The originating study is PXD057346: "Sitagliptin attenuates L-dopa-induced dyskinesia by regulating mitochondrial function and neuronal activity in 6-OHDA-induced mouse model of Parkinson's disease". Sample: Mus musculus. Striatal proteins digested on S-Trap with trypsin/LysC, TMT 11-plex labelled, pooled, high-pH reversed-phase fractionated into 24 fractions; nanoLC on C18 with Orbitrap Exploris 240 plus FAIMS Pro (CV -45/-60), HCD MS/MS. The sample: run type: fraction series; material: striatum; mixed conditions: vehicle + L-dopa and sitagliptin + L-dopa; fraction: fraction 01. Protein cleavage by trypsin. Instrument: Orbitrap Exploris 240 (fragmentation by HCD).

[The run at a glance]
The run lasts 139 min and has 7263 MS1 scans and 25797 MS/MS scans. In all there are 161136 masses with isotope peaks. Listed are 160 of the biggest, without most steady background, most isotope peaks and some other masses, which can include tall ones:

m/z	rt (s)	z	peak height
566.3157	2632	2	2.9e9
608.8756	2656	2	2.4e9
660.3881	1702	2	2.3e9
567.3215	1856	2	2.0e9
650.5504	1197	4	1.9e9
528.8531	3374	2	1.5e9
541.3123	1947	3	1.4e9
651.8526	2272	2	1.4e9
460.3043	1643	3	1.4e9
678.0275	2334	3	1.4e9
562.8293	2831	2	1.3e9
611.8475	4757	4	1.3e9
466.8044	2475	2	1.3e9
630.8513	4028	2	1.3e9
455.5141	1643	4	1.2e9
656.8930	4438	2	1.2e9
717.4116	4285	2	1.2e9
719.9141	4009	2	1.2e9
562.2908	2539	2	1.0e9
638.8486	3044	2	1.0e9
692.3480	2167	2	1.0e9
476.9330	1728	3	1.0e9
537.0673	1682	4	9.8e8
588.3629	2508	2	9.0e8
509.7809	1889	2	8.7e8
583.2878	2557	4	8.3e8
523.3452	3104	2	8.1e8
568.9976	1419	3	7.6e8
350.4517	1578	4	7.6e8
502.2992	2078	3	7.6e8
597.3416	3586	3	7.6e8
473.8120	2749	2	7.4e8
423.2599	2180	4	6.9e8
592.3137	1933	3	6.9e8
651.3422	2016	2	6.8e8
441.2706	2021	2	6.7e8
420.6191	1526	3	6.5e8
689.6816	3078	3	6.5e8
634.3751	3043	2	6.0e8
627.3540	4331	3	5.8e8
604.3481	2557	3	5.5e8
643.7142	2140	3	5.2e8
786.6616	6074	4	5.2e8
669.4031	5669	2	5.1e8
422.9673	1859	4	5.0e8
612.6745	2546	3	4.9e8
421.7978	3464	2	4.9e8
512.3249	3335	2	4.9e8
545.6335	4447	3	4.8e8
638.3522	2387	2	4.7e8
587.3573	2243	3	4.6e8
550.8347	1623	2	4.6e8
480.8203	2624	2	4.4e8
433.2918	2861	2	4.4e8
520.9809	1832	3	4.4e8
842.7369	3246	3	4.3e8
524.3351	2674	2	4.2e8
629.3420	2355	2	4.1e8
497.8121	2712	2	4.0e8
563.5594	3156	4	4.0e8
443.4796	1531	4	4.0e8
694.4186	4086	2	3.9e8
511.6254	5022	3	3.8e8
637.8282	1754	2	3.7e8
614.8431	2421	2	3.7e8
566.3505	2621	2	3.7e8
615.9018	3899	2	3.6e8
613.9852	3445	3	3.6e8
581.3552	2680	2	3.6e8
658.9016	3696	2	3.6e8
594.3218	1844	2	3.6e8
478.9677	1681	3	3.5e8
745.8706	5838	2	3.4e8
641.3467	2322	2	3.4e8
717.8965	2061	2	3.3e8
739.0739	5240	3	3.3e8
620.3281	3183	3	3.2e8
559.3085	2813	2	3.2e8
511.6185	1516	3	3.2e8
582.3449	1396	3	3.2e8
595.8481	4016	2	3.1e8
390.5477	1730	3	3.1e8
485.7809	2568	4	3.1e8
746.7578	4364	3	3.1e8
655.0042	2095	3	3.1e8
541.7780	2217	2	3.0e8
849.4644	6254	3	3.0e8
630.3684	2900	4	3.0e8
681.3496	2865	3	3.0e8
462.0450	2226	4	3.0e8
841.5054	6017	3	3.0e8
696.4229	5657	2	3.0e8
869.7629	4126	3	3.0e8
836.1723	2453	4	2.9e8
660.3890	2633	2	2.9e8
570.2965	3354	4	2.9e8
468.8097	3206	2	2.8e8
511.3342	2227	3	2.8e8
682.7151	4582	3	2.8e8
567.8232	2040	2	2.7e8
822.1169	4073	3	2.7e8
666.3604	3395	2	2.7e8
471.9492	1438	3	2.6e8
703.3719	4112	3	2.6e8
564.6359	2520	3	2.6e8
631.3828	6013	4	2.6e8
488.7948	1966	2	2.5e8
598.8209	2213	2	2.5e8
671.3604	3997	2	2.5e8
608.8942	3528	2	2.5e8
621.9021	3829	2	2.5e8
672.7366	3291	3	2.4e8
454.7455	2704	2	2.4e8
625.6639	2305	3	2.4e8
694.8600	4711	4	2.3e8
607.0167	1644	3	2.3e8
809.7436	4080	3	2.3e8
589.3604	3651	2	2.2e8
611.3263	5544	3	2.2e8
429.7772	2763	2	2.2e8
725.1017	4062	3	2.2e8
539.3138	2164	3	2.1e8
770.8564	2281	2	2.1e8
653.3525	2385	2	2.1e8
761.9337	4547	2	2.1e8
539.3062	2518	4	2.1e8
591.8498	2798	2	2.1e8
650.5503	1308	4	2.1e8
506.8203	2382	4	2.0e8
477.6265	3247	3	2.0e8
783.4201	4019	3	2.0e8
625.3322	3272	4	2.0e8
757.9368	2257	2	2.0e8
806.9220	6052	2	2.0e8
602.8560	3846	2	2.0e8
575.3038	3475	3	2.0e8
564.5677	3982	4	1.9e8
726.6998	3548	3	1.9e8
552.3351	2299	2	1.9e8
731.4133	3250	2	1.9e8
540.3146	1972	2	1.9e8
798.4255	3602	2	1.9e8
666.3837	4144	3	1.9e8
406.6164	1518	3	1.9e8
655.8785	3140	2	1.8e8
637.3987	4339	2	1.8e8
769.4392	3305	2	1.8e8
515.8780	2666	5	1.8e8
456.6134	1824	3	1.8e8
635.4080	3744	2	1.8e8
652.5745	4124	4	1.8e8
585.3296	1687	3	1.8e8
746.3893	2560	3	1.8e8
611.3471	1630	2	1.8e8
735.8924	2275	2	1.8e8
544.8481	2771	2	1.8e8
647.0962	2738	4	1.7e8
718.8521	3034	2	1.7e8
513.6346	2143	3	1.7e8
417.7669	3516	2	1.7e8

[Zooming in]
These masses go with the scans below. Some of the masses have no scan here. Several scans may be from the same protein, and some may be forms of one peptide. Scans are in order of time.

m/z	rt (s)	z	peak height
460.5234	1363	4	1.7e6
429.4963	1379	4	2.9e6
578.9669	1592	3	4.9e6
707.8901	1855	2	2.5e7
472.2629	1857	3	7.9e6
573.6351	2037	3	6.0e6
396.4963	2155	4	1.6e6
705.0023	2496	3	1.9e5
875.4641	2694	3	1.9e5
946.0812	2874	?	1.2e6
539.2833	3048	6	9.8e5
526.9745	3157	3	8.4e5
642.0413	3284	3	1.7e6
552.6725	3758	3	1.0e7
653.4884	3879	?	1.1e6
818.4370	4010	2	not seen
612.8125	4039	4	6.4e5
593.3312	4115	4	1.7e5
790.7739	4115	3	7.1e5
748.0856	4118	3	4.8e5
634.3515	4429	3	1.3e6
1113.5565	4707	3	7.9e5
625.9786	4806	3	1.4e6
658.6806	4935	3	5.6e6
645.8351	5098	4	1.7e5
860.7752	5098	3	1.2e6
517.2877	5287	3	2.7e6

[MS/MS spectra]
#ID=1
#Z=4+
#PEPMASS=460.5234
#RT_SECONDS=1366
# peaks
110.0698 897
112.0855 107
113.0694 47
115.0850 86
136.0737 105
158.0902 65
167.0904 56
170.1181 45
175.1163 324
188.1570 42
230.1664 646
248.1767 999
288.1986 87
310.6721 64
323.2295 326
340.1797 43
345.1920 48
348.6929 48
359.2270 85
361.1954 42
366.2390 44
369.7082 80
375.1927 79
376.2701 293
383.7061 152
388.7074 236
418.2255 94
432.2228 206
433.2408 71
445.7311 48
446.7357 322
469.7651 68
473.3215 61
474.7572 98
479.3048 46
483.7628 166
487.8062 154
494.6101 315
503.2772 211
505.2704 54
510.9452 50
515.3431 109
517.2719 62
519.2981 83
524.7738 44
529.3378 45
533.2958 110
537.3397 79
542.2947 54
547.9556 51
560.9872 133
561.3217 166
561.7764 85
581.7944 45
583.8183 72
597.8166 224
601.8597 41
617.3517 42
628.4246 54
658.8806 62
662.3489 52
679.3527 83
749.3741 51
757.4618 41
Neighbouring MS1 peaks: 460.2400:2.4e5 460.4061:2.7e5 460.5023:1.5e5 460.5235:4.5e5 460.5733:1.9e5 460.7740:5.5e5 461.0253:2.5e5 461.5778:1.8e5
Best candidate: (tmt)-HRNEVTVELRK(tmt) (confidence 99%)
Protein: Importin subunit alpha-4 (Kpna3, O35344)
Ions assigned: [(110.07, "imm H"), (112.09, "imm R-NH3"), (230.17, "intact tag"), (310.67, "b3-NH3++"), (323.23, "y3++"), (375.19, "b4-NH3++"), (376.27, "y1"), (383.71, "b4++"), (433.24, "b5++"), (474.76, "b6-H2O++"), (483.76, "b6++"), (487.81, "y6++"), (515.34, "y2-NH3"), (533.30, "b7++"), (537.34, "y7++"), (597.82, "b8++"), (601.86, "y8++"), (628.42, "y3-NH3"), (658.88, "y9++"), (749.37, "b4-NH3"), (757.46, "y4-NH3")]

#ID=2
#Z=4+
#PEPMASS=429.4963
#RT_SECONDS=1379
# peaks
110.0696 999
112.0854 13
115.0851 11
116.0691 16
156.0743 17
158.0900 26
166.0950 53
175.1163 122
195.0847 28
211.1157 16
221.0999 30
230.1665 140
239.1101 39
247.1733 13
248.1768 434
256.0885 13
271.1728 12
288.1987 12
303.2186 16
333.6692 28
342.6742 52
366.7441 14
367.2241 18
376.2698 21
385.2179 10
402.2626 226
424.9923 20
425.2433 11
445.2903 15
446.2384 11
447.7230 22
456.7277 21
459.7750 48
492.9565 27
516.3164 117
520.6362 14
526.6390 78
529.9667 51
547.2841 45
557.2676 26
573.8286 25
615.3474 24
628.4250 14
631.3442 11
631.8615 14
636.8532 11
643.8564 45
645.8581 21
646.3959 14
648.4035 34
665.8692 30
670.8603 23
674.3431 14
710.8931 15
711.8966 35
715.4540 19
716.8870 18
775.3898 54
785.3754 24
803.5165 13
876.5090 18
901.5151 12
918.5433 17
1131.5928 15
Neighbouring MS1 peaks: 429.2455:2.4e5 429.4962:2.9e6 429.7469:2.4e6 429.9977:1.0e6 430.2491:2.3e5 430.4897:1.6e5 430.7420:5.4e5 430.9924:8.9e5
Best candidate: (tmt)-HTTDLDASK(tmt)IR (confidence 99%)
Protein: Creatine kinase U-type, mitochondrial (Ckmt1, P30275)
Ions assigned: [(110.07, "imm H"), (112.09, "imm R-NH3"), (158.09, "y1-NH3"), (175.12, "y1"), (230.17, "intact tag"), (271.17, "y2-NH3"), (288.20, "y2"), (333.67, "b4-H2O++"), (342.67, "b4++"), (366.74, "y4++"), (367.22, "b1"), (402.26, "y5++"), (424.99, "parent-H2O++++"), (425.24, "parent-NH3++++"), (445.29, "SK(tmt) internal"), (447.72, "b6-H2O++"), (456.73, "b6++"), (459.78, "y6++"), (516.32, "y7++"), (573.83, "y8++"), (615.35, "y9-H2O++"), (628.43, "y3-NH3"), (665.87, "y10-H2O++"), (715.45, "y4-NH3"), (803.52, "y5"), (901.52, "y6-NH3"), (918.54, "y6")]

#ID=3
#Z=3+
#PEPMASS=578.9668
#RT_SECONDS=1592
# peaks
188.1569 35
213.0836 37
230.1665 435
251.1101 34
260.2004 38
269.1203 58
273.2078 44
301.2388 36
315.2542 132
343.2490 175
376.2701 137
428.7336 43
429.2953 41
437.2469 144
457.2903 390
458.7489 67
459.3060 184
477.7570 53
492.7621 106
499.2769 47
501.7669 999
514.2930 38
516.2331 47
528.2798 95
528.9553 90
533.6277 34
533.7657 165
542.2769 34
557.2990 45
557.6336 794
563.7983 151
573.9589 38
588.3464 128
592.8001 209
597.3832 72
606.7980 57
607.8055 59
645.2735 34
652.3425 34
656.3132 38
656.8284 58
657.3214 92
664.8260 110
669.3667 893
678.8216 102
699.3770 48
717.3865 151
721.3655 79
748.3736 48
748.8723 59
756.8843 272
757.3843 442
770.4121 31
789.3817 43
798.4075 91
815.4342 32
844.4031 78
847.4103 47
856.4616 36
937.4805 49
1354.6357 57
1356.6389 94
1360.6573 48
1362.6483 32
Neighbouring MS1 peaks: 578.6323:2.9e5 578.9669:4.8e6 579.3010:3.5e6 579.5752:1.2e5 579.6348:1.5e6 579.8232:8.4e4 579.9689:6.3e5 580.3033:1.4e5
Best candidate: (tmt)-INPDEREEM(ox)K(tmt) (confidence 99%)
Protein: Glutamate--cysteine ligase regulatory subunit (Gclm, O09172)
Ions assigned: [(230.17, "intact tag"), (315.25, "a1"), (343.25, "b1"), (376.27, "y1"), (429.30, "a2"), (457.29, "b2"), (459.31, "y2-CH4SO"), (477.76, "b6++"), (501.77, "y6-CH4SO++"), (533.77, "y6++"), (542.28, "b7++"), (557.63, "parent-CH4SO+++"), (588.35, "y3-CH4SO"), (606.80, "b8++"), (652.34, "y3"), (669.37, "b4"), (717.39, "y4-CH4SO"), (770.41, "a5"), (798.41, "b5"), (937.48, "y5")]

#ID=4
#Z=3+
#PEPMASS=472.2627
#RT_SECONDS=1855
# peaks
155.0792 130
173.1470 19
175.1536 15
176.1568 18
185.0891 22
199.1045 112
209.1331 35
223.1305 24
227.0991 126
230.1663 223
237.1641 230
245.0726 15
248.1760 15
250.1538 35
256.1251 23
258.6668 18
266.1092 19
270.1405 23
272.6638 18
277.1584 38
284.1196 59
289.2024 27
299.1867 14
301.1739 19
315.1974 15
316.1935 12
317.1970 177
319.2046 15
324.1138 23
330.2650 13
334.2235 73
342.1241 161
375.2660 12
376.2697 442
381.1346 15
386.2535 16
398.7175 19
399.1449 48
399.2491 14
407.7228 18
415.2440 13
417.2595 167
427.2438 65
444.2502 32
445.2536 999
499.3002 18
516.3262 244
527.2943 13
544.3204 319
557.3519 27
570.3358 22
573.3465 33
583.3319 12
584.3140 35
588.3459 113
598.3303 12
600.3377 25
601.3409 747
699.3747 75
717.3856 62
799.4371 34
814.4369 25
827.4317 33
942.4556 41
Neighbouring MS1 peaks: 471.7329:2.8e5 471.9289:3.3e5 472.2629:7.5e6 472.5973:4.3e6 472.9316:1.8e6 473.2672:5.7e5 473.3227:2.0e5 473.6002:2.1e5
Best candidate: (tmt)-SQVGPEDPK(tmt) (confidence 99%)
Protein: Opioid growth factor receptor (Ogfr, Q99PG2)
Ions assigned: [(155.08, "GP internal"), (199.10, "PE-CO internal"), (227.10, "PE internal"), (230.17, "intact tag"), (237.16, "y2++"), (245.07, "ED internal"), (266.11, "GPE-H2O internal"), (284.12, "GPE internal"), (289.20, "a1"), (317.20, "b1"), (324.11, "PED-H2O internal"), (342.12, "PED internal"), (376.27, "y1"), (398.72, "y5-H2O++"), (399.14, "GPED internal"), (407.72, "y5++"), (417.26, "a2"), (427.24, "b2-H2O"), (445.25, "b2"), (516.33, "a3"), (527.29, "b3-NH3"), (544.32, "b3"), (570.34, "y3-H2O"), (573.35, "a4"), (583.33, "b4-H2O"), (584.31, "b4-NH3"), (588.35, "y3"), (601.34, "b4"), (699.37, "y4-H2O"), (717.39, "y4"), (799.44, "a6"), (814.44, "y5"), (827.43, "b6"), (942.46, "b7")]

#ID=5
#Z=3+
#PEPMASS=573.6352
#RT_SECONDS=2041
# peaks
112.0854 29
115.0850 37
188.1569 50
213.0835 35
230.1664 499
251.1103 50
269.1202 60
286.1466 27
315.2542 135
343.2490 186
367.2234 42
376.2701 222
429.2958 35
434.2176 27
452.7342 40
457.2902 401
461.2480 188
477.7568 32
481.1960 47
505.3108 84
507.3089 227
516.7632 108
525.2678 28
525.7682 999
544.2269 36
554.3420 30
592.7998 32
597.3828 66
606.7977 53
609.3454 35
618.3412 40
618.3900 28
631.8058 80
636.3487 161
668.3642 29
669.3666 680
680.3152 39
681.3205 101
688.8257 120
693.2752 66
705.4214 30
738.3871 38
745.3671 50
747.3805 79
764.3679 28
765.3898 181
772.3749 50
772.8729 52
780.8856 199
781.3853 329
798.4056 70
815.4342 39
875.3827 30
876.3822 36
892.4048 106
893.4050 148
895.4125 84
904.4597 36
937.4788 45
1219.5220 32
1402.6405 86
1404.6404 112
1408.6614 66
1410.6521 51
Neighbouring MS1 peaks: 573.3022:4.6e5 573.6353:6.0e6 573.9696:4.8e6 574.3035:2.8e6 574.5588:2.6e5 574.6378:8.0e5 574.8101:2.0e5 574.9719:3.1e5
Against scan 3, the neutral mass is about 15.99 Da lighter. Shared peaks include scan 3's b1, b2, b4, b5, b6++, b8++ and y1. Shifted by that mass, divided by the ion's charge: scan 3's y3 to 636.35, y6++ to 525.77.
Best candidate: (tmt)-INPDEREEMK(tmt) (confidence 99%)
Protein: Glutamate--cysteine ligase regulatory subunit (Gclm, O09172)
Ions assigned: [(112.09, "imm R-NH3"), (213.08, "PD internal"), (230.17, "intact tag"), (286.15, "ER internal"), (315.25, "a1"), (343.25, "b1"), (376.27, "y1"), (429.30, "a2"), (452.73, "y5-NH3++"), (457.29, "b2"), (461.25, "y5++"), (477.76, "b6++"), (507.31, "y2"), (516.76, "y6-H2O++"), (525.77, "y6++"), (544.23, "EREE internal"), (554.34, "b3"), (606.80, "b8++"), (618.34, "y3-H2O"), (631.81, "y8++"), (636.35, "y3"), (669.37, "b4"), (680.32, "y9-NH3++"), (688.83, "y9++"), (747.38, "y4-H2O"), (765.39, "y4"), (781.39, "b5-NH3"), (798.41, "b5"), (904.46, "y5-NH3"), (937.48, "b6-NH3")]

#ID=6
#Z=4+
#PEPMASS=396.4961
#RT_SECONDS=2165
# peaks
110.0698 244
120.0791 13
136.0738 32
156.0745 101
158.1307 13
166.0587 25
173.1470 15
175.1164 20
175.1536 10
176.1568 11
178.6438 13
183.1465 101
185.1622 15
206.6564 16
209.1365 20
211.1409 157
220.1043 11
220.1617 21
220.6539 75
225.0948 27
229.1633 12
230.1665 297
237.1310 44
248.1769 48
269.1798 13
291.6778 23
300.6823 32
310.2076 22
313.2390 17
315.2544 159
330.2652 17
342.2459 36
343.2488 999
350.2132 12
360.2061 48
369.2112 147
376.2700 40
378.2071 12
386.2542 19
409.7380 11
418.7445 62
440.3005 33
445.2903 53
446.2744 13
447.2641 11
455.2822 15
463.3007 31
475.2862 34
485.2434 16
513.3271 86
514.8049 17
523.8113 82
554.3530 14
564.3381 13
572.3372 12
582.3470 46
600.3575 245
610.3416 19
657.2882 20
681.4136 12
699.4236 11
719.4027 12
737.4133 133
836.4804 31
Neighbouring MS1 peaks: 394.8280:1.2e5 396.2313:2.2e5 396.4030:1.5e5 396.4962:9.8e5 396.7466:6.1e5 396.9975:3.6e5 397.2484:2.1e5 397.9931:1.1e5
Best candidate: (tmt)-IPPPLVHSK(tmt)H (confidence 99%)
Protein: Creatine kinase U-type, mitochondrial (Ckmt1, P30275)
Ions assigned: [(110.07, "imm H"), (156.07, "y1"), (183.15, "PL-CO internal"), (209.14, "VH-CO internal"), (211.14, "PL internal"), (225.09, "HS internal"), (230.17, "intact tag"), (237.13, "VH internal"), (291.68, "y3-H2O++"), (300.68, "y3++"), (310.21, "PLV internal"), (315.25, "a1"), (343.25, "b1"), (350.21, "LVH internal"), (360.21, "y4-H2O++"), (369.21, "y4++"), (409.74, "y5-H2O++"), (418.74, "y5++"), (440.30, "b2"), (445.29, "SK(tmt) internal"), (447.26, "PLVH internal"), (475.29, "y6++"), (513.33, "y2"), (514.80, "y7-H2O++"), (523.81, "y7++"), (572.34, "y8++"), (582.35, "y3-H2O"), (600.36, "y3"), (681.41, "VHSK(tmt) internal"), (719.40, "y4-H2O"), (737.41, "y4"), (836.48, "y5")]

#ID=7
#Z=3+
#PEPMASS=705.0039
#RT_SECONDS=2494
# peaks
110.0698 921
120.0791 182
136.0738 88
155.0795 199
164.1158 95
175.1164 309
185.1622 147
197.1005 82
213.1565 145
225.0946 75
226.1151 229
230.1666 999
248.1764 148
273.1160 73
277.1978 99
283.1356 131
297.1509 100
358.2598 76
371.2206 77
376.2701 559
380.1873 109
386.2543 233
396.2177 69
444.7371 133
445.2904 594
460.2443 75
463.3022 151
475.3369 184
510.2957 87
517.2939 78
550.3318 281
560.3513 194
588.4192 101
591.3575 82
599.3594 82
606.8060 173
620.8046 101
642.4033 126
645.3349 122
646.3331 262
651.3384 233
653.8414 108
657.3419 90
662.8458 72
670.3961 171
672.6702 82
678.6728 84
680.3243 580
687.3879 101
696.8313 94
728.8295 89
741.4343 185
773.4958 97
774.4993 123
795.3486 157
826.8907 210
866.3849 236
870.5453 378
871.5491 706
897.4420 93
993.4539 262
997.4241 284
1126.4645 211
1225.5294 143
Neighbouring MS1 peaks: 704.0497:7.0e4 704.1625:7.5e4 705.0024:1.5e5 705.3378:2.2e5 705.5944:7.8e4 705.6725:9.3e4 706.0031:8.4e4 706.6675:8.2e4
Best candidate: SK(tmt)PGAAM(ox)VEMADGYAVDR (confidence 98%)
Protein: Heterogeneous nuclear ribonucleoprotein L (Hnrnpl, Q8R081)
Ions assigned: [(136.07, "imm Y"), (175.12, "y1"), (226.12, "PGA internal"), (230.17, "intact tag"), (273.12, "y2-NH3"), (297.15, "PGAA internal"), (371.22, "b6++"), (444.74, "b7++"), (445.29, "b2"), (460.24, "y4"), (599.36, "b4"), (642.40, "a5"), (670.40, "b5"), (680.32, "y6"), (741.43, "b6"), (795.35, "y7"), (866.38, "y8"), (997.42, "y9"), (1126.46, "y10"), (1225.53, "y11")]

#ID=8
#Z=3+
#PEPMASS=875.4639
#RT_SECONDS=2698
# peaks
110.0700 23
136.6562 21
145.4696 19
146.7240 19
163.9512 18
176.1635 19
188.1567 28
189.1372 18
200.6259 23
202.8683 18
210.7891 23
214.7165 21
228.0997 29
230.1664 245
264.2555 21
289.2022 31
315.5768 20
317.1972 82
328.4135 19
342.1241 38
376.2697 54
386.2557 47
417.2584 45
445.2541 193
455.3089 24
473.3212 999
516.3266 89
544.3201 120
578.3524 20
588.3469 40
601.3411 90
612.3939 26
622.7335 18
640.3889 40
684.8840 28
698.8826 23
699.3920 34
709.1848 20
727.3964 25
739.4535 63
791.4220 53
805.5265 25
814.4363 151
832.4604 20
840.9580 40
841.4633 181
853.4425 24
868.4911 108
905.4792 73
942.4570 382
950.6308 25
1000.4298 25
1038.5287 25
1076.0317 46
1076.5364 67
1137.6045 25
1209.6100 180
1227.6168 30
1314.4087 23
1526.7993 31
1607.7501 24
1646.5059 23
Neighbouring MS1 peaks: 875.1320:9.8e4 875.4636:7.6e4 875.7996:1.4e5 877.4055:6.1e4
Best candidate: (tmt)-SQVGPEDPK(tmt)GQVEPEDPK(tmt) selected as M+1 (confidence 99%)
Protein: Opioid growth factor receptor (Ogfr, Q99PG2)
Ions assigned: [(230.17, "intact tag"), (289.20, "a1"), (317.20, "b1"), (342.12, "PED internal"), (376.27, "y1"), (417.26, "a2"), (445.25, "b2"), (455.31, "y2-H2O"), (473.32, "y2"), (516.33, "a3"), (544.32, "b3"), (588.35, "y3"), (601.34, "b4"), (640.39, "PK(tmt)GQ internal"), (698.88, "b9++"), (727.40, "b10++"), (739.45, "PK(tmt)GQV internal"), (791.42, "b11++"), (814.44, "y5"), (832.46, "y11-H2O++"), (840.96, "b12++"), (841.46, "y11++"), (853.44, "PEDPK(tmt)G internal"), (868.49, "PK(tmt)GQVE internal"), (905.48, "b13++"), (942.46, "b7"), (1076.03, "b16++"), (1076.54, "b16++ 13C"), (1209.61, "y9-H2O"), (1227.62, "y9")]

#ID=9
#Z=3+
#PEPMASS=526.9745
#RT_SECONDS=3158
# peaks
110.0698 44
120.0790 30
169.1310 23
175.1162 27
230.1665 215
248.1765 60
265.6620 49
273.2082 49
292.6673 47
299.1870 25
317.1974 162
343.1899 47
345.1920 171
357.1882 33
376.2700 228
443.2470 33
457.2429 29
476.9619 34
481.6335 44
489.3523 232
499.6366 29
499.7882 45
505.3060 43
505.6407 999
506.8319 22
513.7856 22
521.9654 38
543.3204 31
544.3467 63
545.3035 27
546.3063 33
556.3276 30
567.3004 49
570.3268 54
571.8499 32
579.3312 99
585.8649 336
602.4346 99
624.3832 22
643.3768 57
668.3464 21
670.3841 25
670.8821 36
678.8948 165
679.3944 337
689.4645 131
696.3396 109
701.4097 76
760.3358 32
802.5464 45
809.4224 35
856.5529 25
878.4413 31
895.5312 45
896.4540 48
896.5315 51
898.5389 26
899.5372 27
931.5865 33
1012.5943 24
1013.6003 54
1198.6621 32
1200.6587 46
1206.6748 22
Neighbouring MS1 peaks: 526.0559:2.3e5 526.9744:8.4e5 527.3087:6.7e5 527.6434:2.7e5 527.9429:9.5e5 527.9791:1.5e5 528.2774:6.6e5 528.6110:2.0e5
Best candidate: (tmt)-DM(ox)RELSLLK(tmt) (confidence 99%)
Protein: Guanine nucleotide exchange factor VAV3 (Vav3, Q9R0C8)
Ions assigned: [(230.17, "intact tag"), (317.20, "a1"), (345.19, "b1"), (376.27, "y1"), (489.35, "y2"), (505.64, "parent-CH4SO+++"), (544.35, "y7++"), (602.43, "y3"), (689.46, "y4"), (760.34, "b4-NH3"), (802.55, "y5"), (931.59, "y6")]

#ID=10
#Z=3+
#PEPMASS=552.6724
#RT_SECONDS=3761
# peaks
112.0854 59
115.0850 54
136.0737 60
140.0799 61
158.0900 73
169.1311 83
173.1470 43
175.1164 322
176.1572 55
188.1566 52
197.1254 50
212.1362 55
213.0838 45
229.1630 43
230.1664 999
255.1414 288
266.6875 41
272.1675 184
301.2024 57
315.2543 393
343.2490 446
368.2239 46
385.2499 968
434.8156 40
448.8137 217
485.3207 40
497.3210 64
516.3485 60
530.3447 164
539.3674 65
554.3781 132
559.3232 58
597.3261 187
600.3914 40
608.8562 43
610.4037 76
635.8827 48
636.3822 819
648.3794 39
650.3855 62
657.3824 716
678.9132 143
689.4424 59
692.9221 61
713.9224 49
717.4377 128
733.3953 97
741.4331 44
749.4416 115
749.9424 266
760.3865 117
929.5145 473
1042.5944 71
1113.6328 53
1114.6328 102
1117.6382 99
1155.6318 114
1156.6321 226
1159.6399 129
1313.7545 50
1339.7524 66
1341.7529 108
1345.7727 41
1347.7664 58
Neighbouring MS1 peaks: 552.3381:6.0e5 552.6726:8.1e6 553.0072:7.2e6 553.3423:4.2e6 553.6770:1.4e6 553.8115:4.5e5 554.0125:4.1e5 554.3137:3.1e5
Best candidate: (tmt)-LPVK(tmt)YPDLPR (confidence 99%)
Protein: Phosphatidylinositol 3-kinase catalytic subunit type 3 (Pik3c3, Q6PF93)
Ions assigned: [(112.09, "imm R-NH3"), (136.07, "imm Y"), (158.09, "y1-NH3"), (169.13, "PV-CO internal"), (175.12, "y1"), (197.13, "PV internal"), (213.08, "PD internal"), (230.17, "intact tag"), (255.14, "y2-NH3"), (272.17, "y2"), (315.25, "a1"), (343.25, "b1"), (368.22, "y3-NH3"), (385.25, "y3"), (448.81, "b4++"), (530.34, "b5++"), (539.37, "b3"), (554.38, "PVK(tmt) internal"), (559.32, "y7++"), (597.33, "y5"), (608.86, "y8++"), (636.38, "b7++"), (648.38, "y9-H2O++"), (657.38, "y9++"), (692.92, "b8++"), (717.44, "PVK(tmt)Y internal"), (733.40, "K(tmt)YPD internal"), (760.39, "y6"), (929.51, "PVK(tmt)YPD internal"), (1117.64, "y7"), (1313.75, "y9")]

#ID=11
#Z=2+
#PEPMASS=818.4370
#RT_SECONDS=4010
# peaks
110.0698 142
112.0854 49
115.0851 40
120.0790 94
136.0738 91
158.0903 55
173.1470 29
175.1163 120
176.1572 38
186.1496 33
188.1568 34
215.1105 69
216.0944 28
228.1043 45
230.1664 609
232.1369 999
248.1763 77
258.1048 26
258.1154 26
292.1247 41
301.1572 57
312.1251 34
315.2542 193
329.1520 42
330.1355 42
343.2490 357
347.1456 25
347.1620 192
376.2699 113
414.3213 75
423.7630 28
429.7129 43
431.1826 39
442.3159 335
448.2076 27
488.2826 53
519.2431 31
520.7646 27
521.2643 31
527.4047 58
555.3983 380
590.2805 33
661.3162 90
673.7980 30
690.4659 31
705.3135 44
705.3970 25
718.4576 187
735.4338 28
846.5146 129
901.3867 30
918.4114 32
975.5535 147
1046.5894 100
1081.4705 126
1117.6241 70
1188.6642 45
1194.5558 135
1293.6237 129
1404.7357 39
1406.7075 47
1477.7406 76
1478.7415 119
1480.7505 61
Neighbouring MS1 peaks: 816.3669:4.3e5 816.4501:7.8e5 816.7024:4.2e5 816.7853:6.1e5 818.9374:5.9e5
Best candidate: (tmt)-LVLYQEAAATN(deam)GR (confidence 99%)
Protein: Nucleoporin NDC1 (Ndc1, Q8VCB1)
Ions assigned: [(112.09, "imm R-NH3"), (136.07, "imm Y"), (158.09, "y1-NH3"), (175.12, "y1"), (215.11, "y2-NH3"), (230.17, "intact tag"), (232.14, "y2"), (258.10, "QE internal"), (292.12, "YQ internal"), (315.25, "a1"), (329.15, "y3-H2O"), (330.14, "y3-NH3"), (343.25, "b1"), (347.16, "y3"), (414.32, "a2"), (431.18, "y4-NH3"), (442.32, "b2"), (448.21, "y4"), (519.24, "y5"), (527.40, "a3"), (555.40, "b3"), (590.28, "y6"), (661.32, "y7"), (690.47, "a4"), (718.46, "b4"), (846.51, "b5"), (901.39, "y9-NH3"), (918.41, "y9"), (975.55, "b6"), (1046.59, "b7"), (1081.47, "y10"), (1117.62, "b8"), (1188.66, "b9"), (1194.56, "y11"), (1293.62, "y12"), (1404.74, "b11")]

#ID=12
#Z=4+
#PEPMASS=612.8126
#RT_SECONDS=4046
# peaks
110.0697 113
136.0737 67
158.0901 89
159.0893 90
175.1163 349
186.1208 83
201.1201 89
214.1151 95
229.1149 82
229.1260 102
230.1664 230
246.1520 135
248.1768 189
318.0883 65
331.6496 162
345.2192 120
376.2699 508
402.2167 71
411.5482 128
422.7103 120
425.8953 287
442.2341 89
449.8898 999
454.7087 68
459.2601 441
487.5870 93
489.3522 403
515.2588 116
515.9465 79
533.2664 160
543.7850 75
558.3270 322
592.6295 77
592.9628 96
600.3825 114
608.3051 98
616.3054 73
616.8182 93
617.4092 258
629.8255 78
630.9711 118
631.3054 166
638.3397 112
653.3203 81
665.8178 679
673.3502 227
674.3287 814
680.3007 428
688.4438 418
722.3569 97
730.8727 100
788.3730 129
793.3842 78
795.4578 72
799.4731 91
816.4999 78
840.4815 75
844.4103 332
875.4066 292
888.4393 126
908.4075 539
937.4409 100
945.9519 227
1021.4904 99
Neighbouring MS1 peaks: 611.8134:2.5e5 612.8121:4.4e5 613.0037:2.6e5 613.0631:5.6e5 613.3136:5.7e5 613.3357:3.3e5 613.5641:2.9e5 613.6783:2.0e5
Best candidate: (tmt)-FRNNRWEDILSDDVNVAR (confidence 99%)
Protein: Cartilage acidic protein 1 (Crtac1, Q8R555)
Ions assigned: [(158.09, "y1-NH3"), (159.09, "imm W"), (175.12, "y1"), (186.12, "VN-CO internal"), (201.12, "LS internal"), (214.12, "VN internal"), (229.11, "DI internal"), (229.13, "y2-NH3"), (230.17, "intact tag"), (246.15, "y2"), (318.09, "SDD internal"), (345.22, "y3"), (411.55, "b7+++"), (442.23, "y4-NH3"), (449.89, "b8+++"), (459.26, "y4"), (487.59, "b9+++"), (543.79, "b6-NH3++"), (558.33, "y5"), (592.63, "b12+++"), (592.96, "b12+++ 13C"), (608.31, "b7-NH3++"), (616.82, "b7++"), (630.97, "b13+++"), (631.31, "b13+++ 13C"), (665.82, "b8-NH3++"), (673.35, "y6"), (674.33, "b8++"), (722.36, "b9-NH3++"), (730.87, "b9++"), (788.37, "y7"), (844.41, "y14++"), (875.41, "y8"), (888.44, "b12++"), (937.44, "b13-NH3++"), (945.95, "b13++")]

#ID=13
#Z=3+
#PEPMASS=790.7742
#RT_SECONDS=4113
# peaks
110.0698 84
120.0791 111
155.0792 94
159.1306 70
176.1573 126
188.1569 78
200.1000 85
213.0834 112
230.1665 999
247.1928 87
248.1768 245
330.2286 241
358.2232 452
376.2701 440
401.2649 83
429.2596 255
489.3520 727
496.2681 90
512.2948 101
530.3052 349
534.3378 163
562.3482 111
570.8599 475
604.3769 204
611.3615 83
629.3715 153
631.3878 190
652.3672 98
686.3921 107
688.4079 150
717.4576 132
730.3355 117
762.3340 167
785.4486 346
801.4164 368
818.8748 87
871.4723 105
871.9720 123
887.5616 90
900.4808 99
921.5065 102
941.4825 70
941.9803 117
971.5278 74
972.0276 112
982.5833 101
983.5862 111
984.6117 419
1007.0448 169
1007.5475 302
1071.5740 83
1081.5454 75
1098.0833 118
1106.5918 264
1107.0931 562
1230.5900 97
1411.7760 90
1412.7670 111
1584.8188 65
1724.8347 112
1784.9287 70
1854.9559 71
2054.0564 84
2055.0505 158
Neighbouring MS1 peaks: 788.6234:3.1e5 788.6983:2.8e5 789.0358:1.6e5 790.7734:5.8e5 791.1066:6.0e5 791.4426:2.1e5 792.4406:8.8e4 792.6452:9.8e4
Best candidate: (tmt)-QATVGDVNTDRPGLLDLK(tmt) (confidence 99%)
Protein: Acyl-CoA-binding protein (Dbi, P31786)
Ions assigned: [(155.08, "PG internal"), (230.17, "intact tag"), (330.23, "a1"), (358.22, "b1"), (376.27, "y1"), (401.26, "a2"), (429.26, "b2"), (489.35, "y2"), (496.27, "PGLLD internal"), (512.29, "b3-H2O"), (530.31, "b3"), (562.35, "y8-NH3++"), (570.86, "y8++"), (604.38, "y3"), (611.36, "b4-H2O"), (629.37, "b4"), (686.39, "b5"), (717.46, "y4"), (785.45, "y12++"), (801.42, "b6"), (871.47, "y14++"), (871.97, "y14++ 13C"), (887.56, "y6"), (900.48, "b7"), (941.48, "b16++"), (941.98, "b16++ 13C"), (971.53, "y16++"), (972.03, "y16++ 13C"), (984.61, "y7"), (1007.04, "y17++"), (1007.55, "y17++ 13C"), (1230.59, "b10")]

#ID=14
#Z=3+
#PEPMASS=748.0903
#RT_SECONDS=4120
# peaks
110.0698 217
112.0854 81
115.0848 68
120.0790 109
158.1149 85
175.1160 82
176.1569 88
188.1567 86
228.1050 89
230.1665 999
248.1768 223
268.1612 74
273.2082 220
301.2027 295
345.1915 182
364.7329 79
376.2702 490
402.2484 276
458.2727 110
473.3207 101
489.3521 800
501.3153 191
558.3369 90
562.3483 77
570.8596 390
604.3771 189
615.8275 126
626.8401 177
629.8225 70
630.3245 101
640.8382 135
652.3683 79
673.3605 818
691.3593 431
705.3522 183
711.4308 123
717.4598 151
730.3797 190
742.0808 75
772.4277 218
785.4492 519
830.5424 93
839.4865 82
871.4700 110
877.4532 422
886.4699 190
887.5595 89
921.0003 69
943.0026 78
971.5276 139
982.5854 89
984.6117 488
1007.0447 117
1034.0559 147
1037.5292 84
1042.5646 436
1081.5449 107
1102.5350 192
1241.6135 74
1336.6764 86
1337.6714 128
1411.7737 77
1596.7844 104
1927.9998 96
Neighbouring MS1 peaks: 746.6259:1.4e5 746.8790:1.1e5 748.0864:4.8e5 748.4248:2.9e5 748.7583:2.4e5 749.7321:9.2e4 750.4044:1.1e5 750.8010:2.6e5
Compared with scan 13, the neutral mass is about 128.05 Da lighter. The peaks in common include scan 13's y3, y4, y6, y7, y8++, y12++, y14++ and y16++. Moved by the same mass: that scan's b2 to 301.20 (b1 here), b3 to 402.25 (b2 here), b4 to 501.32 (b3 here), b5 to 558.34 (b4 here), b6 to 673.36 (b5 here).
Best candidate: (tmt)-ATVGDVNTDRPGLLDLK(tmt) (confidence 99%)
Protein: Acyl-CoA-binding protein (Dbi, P31786)
Ions assigned: [(112.09, "imm R-NH3"), (230.17, "intact tag"), (268.16, "PGL internal"), (273.21, "a1"), (301.20, "b1"), (376.27, "y1"), (402.25, "b2"), (473.32, "a3"), (489.35, "y2"), (501.32, "b3"), (558.34, "b4"), (562.35, "y8-NH3++"), (570.86, "y8++"), (604.38, "y3"), (629.82, "b10++"), (630.32, "b10++ 13C"), (673.36, "b5"), (717.46, "y4"), (742.08, "parent-H2O+++"), (772.43, "b6"), (785.45, "y12++"), (830.54, "y5"), (871.47, "y14++"), (877.45, "b15++"), (886.47, "b7"), (887.56, "y6"), (921.00, "y15++"), (971.53, "y16++"), (984.61, "y7"), (1102.54, "b9"), (1241.61, "b10-NH3"), (1337.67, "b11-H2O")]

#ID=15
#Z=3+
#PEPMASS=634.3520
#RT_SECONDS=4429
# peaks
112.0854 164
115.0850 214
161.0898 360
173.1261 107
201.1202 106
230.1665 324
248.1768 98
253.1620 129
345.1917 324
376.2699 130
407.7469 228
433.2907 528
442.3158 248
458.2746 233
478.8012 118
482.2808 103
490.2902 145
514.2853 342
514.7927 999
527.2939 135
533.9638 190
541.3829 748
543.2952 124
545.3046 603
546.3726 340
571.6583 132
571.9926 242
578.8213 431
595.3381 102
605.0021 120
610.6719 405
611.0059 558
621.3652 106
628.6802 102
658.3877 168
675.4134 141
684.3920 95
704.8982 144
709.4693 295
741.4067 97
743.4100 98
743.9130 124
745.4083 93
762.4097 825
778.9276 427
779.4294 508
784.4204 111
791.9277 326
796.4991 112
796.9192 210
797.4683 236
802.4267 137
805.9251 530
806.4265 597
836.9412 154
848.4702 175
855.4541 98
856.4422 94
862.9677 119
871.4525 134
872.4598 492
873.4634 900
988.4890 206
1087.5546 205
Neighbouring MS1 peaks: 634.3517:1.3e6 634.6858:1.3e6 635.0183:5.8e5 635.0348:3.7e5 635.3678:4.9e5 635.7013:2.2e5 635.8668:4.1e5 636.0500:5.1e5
Best candidate: (tmt)-DLSLRVDQIRDSIAA (confidence 99%)
Protein: Tyrosine-protein kinase JAK2 (Jak2, Q62120)
Ions assigned: [(112.09, "imm R-NH3"), (161.09, "y2"), (173.13, "LS-CO internal"), (201.12, "LS internal"), (230.17, "intact tag"), (345.19, "b1"), (407.75, "b5++"), (458.27, "b2"), (514.79, "b7++"), (527.29, "b3-H2O"), (545.30, "b3"), (578.82, "b8++"), (628.68, "parent-NH3+++"), (658.39, "b4"), (704.90, "b10-NH3++"), (745.41, "y7"), (762.41, "b11-NH3++"), (778.93, "y14++"), (779.43, "y14++ 13C"), (805.93, "b12-NH3++"), (806.43, "b12-NH3++ 13C"), (855.45, "y8-H2O"), (856.44, "y8-NH3"), (873.46, "y8"), (988.49, "y9"), (1087.55, "y10")]

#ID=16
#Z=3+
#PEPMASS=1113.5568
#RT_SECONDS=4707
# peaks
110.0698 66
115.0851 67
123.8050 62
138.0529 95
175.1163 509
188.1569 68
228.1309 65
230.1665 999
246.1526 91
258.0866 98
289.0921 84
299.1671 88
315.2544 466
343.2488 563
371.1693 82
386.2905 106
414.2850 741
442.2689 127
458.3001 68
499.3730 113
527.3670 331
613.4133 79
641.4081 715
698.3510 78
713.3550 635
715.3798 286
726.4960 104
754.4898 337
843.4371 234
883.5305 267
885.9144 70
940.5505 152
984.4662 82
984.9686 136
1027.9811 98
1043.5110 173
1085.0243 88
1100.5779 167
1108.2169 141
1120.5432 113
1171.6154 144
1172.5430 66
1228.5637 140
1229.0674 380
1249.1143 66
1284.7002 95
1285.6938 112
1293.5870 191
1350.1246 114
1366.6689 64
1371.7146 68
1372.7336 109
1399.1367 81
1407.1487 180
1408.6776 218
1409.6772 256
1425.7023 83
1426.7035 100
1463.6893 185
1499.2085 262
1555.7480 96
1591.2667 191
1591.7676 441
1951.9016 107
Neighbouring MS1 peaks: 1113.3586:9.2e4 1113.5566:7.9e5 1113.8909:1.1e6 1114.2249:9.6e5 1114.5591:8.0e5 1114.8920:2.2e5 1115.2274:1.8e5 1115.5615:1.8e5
Best candidate: (tmt)-IALNLEGC(cam)ALSPTSQEPREAEQPC(cam)LVAR (confidence 99%)
Protein: Opioid growth factor receptor (Ogfr, Q99PG2)
Ions assigned: [(175.12, "y1"), (228.13, "LN internal"), (230.17, "intact tag"), (246.15, "y2"), (258.09, "PC(cam) internal"), (289.09, "GC(cam)A internal"), (299.17, "ALN internal"), (315.25, "a1"), (343.25, "b1"), (371.17, "PC(cam)L internal"), (386.29, "a2"), (414.29, "b2"), (458.30, "y4"), (499.37, "a3"), (527.37, "b3"), (613.41, "a4"), (641.41, "b4"), (698.35, "y6-NH3"), (713.36, "y12++"), (715.38, "y6"), (726.50, "a5"), (754.49, "b5"), (843.44, "y7"), (883.53, "b6"), (940.55, "b7"), (984.47, "y17++"), (984.97, "y17++ 13C"), (1027.98, "y18++"), (1043.51, "y9"), (1100.58, "b8"), (1171.62, "b9"), (1172.54, "y10"), (1228.56, "y22++"), (1229.07, "y22++ 13C"), (1284.70, "b10"), (1285.69, "b10 13C"), (1408.68, "y12-NH3"), (1409.68, "y12-NH3 13C"), (1425.70, "y12"), (1426.70, "y12 13C")]

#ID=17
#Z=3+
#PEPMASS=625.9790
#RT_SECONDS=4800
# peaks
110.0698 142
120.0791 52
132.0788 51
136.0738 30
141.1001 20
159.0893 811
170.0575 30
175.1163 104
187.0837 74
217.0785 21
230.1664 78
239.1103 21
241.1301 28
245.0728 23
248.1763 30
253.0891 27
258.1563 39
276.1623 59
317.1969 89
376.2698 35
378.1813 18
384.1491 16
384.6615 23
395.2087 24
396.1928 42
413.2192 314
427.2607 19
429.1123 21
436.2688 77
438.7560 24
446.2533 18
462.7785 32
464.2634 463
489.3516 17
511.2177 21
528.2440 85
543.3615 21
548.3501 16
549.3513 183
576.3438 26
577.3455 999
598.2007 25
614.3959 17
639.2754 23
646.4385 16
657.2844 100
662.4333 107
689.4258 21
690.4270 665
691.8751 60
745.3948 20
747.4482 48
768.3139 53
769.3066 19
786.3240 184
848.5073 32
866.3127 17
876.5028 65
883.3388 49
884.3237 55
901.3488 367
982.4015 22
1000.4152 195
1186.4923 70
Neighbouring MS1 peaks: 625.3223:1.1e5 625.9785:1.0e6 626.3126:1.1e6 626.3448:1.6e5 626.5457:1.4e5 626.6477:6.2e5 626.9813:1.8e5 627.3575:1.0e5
Best candidate: (tmt)-SFLIWVN(deam)EEDHTR (confidence 99%)
Protein: Creatine kinase U-type, mitochondrial (Ckmt1, P30275)
Ions assigned: [(110.07, "imm H"), (120.08, "imm F"), (159.09, "imm W"), (175.12, "y1"), (217.08, "N(deam)E-CO internal"), (230.17, "intact tag"), (239.11, "HT internal"), (245.07, "N(deam)E internal"), (253.09, "DH internal"), (276.16, "y2"), (317.20, "b1"), (384.66, "y6-H2O++"), (395.21, "y3-H2O"), (396.19, "y3-NH3"), (413.22, "y3"), (436.27, "a2"), (446.25, "b2-H2O"), (464.26, "b2"), (511.22, "y4-NH3"), (528.24, "y4"), (549.35, "a3"), (577.35, "b3"), (639.28, "y5-H2O"), (657.28, "y5"), (662.43, "a4"), (690.43, "b4"), (768.31, "y6-H2O"), (786.32, "y6"), (848.51, "a5"), (876.50, "b5"), (883.34, "y7-H2O"), (884.32, "y7-NH3"), (901.35, "y7"), (982.40, "y8-H2O"), (1000.42, "y8"), (1186.49, "y9")]

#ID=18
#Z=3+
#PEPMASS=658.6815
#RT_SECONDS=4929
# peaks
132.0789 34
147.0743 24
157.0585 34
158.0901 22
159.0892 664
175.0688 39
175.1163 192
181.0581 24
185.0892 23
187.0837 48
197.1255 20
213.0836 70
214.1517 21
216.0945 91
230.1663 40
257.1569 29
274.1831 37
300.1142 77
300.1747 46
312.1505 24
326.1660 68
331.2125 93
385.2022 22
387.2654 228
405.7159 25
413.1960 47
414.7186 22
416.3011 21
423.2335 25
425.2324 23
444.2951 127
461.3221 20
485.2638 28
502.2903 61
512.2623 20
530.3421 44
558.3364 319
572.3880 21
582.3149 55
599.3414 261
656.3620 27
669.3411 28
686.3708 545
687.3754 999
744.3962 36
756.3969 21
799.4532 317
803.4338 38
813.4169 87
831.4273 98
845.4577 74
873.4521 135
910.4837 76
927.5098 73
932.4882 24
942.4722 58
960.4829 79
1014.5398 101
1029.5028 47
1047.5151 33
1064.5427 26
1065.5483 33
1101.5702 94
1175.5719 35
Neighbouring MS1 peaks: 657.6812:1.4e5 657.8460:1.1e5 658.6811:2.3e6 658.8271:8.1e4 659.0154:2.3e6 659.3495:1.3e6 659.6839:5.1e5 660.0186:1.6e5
Best candidate: (tmt)-TLNEWSSQISPDLVR (confidence 99%)
Protein: Glutamate--cysteine ligase regulatory subunit (Gclm, O09172)
Ions assigned: [(147.07, "SS-CO internal"), (157.06, "SS-H2O internal"), (158.09, "y1-NH3"), (159.09, "imm W"), (175.07, "SS internal"), (175.12, "y1"), (185.09, "SP internal"), (213.08, "PD internal"), (216.09, "SQ internal"), (230.17, "intact tag"), (257.16, "y2-NH3"), (274.18, "y2"), (300.11, "SPD internal"), (300.17, "y5++"), (326.17, "PDL internal"), (331.21, "b1"), (387.27, "y3"), (413.20, "ISPD internal"), (416.30, "a2"), (425.23, "PDLV internal"), (444.30, "b2"), (485.26, "y4-NH3"), (502.29, "y4"), (530.34, "a3"), (558.34, "b3"), (582.31, "y5-NH3"), (599.34, "y5"), (669.34, "y6-NH3"), (686.37, "y6"), (687.38, "b4"), (799.45, "y7"), (845.46, "a5"), (873.45, "b5"), (910.48, "y8-NH3"), (927.51, "y8"), (932.49, "a6"), (942.47, "b6-H2O"), (960.48, "b6"), (1014.54, "y9"), (1029.50, "b7-H2O"), (1047.52, "b7"), (1101.57, "y10"), (1175.57, "b8")]

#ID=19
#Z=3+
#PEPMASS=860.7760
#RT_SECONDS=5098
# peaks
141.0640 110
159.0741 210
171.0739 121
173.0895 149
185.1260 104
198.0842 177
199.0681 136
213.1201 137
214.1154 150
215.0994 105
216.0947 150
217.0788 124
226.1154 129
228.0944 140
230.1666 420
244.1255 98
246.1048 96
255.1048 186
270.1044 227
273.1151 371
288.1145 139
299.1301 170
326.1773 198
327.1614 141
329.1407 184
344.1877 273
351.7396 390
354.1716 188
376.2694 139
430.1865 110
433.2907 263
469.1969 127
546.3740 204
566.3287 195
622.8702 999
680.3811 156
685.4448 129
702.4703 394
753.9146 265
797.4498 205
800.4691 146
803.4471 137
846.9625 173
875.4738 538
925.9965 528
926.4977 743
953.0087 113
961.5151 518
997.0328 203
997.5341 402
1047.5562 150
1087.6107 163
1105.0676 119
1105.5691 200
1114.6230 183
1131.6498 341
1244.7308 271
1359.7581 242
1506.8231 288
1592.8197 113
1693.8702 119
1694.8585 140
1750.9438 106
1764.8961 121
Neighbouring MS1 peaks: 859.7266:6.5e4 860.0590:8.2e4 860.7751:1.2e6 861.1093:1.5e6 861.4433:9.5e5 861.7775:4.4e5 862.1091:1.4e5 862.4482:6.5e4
Best candidate: GTGGVDTAATGSVFDISNLDRLGK(tmt) (confidence 99%)
Protein: Creatine kinase U-type, mitochondrial (Ckmt1, P30275)
Ions assigned: [(141.06, "b2-H2O"), (159.07, "b2"), (173.09, "TA internal"), (198.08, "b3-H2O"), (199.07, "DT-H2O internal"), (214.12, "GGV internal"), (215.10, "VD internal"), (216.09, "b3"), (217.08, "DT internal"), (226.12, "TAA-H2O internal"), (228.09, "TGS-H2O internal"), (230.17, "intact tag"), (244.13, "TAA internal"), (246.10, "TGS internal"), (255.10, "b4-H2O"), (270.10, "DTA-H2O internal"), (273.12, "b4"), (288.11, "DTA internal"), (329.14, "GGVD internal"), (351.74, "y4++"), (354.17, "b5-H2O"), (376.27, "y1"), (430.19, "DISN internal"), (433.29, "y2"), (469.20, "b6-H2O"), (546.37, "y3"), (566.33, "y8++"), (622.87, "y9++"), (680.38, "y10++"), (685.44, "y4-NH3"), (702.47, "y4"), (753.91, "y11++"), (800.47, "y5-NH3"), (803.45, "y12++"), (846.96, "y13++"), (875.47, "y14++"), (926.00, "y15++"), (926.50, "y15++ 13C"), (953.01, "y16-NH3++"), (961.52, "y16++"), (997.03, "y17++"), (997.53, "y17++ 13C"), (1047.56, "y18++"), (1105.07, "y19++"), (1105.57, "y19++ 13C"), (1114.62, "y8-NH3"), (1131.65, "y8"), (1244.73, "y9"), (1359.76, "y10"), (1506.82, "y11")]

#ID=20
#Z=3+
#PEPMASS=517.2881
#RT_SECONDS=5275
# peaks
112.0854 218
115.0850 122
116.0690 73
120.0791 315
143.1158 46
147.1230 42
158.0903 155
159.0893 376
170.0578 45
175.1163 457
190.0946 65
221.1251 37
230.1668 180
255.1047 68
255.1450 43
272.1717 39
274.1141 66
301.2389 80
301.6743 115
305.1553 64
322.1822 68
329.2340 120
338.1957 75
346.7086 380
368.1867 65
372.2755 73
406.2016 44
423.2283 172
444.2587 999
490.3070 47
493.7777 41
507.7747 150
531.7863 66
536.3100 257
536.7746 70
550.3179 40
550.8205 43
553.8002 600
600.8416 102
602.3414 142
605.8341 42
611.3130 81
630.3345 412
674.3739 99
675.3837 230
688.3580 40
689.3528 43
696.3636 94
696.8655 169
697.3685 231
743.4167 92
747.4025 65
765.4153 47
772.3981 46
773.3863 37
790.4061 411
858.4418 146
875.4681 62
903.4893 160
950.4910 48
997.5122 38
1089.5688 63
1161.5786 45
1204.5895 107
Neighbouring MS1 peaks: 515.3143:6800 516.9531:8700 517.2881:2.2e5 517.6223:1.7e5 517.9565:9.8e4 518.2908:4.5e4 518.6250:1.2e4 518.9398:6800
Best candidate: (tmt)-VDWLDRLTFR (confidence 99%)
Protein: Phosphatidylinositol 3-kinase catalytic subunit type 3 (Pik3c3, Q6PF93)
Ions assigned: [(112.09, "imm R-NH3"), (120.08, "imm F"), (158.09, "y1-NH3"), (159.09, "imm W"), (175.12, "y1"), (230.17, "intact tag"), (301.24, "a1"), (305.16, "y2-NH3"), (322.18, "y2"), (329.23, "b1"), (338.20, "y5-NH3++"), (346.71, "y5++"), (406.20, "y3-NH3"), (423.23, "y3"), (444.26, "b2"), (507.77, "b6++"), (536.31, "y4"), (553.80, "y8++"), (602.34, "a3"), (605.83, "b8-H2O++"), (611.31, "y9++"), (630.33, "b3"), (675.38, "y5-NH3"), (743.42, "b4"), (790.41, "y6-NH3"), (858.44, "b5"), (903.49, "y7-NH3"), (997.51, "b6-NH3"), (1089.57, "y8-NH3"), (1204.59, "y9-NH3")]

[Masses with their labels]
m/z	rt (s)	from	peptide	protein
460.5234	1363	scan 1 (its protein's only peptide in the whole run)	(tmt)-HRNEVTVELRK(tmt)	Kpna3 (rests on one peptide)
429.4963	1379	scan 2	(tmt)-HTTDLDASK(tmt)IR	Ckmt1
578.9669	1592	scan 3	(tmt)-INPDEREEM(ox)K(tmt)	Gclm
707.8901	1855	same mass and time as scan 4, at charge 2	(tmt)-SQVGPEDPK(tmt)	Ogfr
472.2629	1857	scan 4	(tmt)-SQVGPEDPK(tmt)	Ogfr
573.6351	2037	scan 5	(tmt)-INPDEREEMK(tmt)	Gclm
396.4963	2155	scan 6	(tmt)-IPPPLVHSK(tmt)H	Ckmt1
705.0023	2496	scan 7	SK(tmt)PGAAM(ox)VEMADGYAVDR	Hnrnpl
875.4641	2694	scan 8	(tmt)-SQVGPEDPK(tmt)GQVEPEDPK(tmt) selected as M+1	Ogfr
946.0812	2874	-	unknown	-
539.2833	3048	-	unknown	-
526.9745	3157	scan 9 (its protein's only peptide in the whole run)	(tmt)-DM(ox)RELSLLK(tmt)	Vav3 (rests on one peptide)
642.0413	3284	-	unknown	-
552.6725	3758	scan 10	(tmt)-LPVK(tmt)YPDLPR	Pik3c3
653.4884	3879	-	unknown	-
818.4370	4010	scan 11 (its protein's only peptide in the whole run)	(tmt)-LVLYQEAAATN(deam)GR	Ndc1 (rests on one peptide)
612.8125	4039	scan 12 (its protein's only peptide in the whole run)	(tmt)-FRNNRWEDILSDDVNVAR	Crtac1 (rests on one peptide)
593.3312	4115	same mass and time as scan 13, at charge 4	(tmt)-QATVGDVNTDRPGLLDLK(tmt)	Dbi
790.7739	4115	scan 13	(tmt)-QATVGDVNTDRPGLLDLK(tmt)	Dbi
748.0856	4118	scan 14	(tmt)-ATVGDVNTDRPGLLDLK(tmt)	Dbi
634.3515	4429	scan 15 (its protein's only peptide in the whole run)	(tmt)-DLSLRVDQIRDSIAA	Jak2 (rests on one peptide)
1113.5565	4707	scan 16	(tmt)-IALNLEGC(cam)ALSPTSQEPREAEQPC(cam)LVAR	Ogfr
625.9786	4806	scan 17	(tmt)-SFLIWVN(deam)EEDHTR	Ckmt1
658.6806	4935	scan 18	(tmt)-TLNEWSSQISPDLVR	Gclm
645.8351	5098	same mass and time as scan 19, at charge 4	GTGGVDTAATGSVFDISNLDRLGK(tmt)	Ckmt1
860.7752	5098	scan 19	GTGGVDTAATGSVFDISNLDRLGK(tmt)	Ckmt1
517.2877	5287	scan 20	(tmt)-VDWLDRLTFR	Pik3c3

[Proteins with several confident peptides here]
- Scans 2, 6, 17 and 19: 4 peptides of Creatine kinase U-type, mitochondrial (Ckmt1, P30275). These scans cover residues 141-151, 258-270, 355-378 and 409-418 of its 418 residues.
- Scans 3, 5 and 18: 2 peptides of Glutamate--cysteine ligase regulatory subunit (Gclm, O09172). These scans cover residues 50-64 and 81-90 of its 274 residues.
- Scans 4, 8 and 16: 3 peptides of Opioid growth factor receptor (Ogfr, Q99PG2). These scans cover residues 393-420, 473-481 and 500-517 of its 633 residues.
- Scans 10 and 20: 2 peptides of Phosphatidylinositol 3-kinase catalytic subunit type 3 (Pik3c3, Q6PF93). These scans cover residues 93-102 and 190-199 of its 887 residues.
- Scans 13 and 14: 2 peptides of Acyl-CoA-binding protein (Dbi, P31786). These scans cover residues 34-51 of its 87 residues.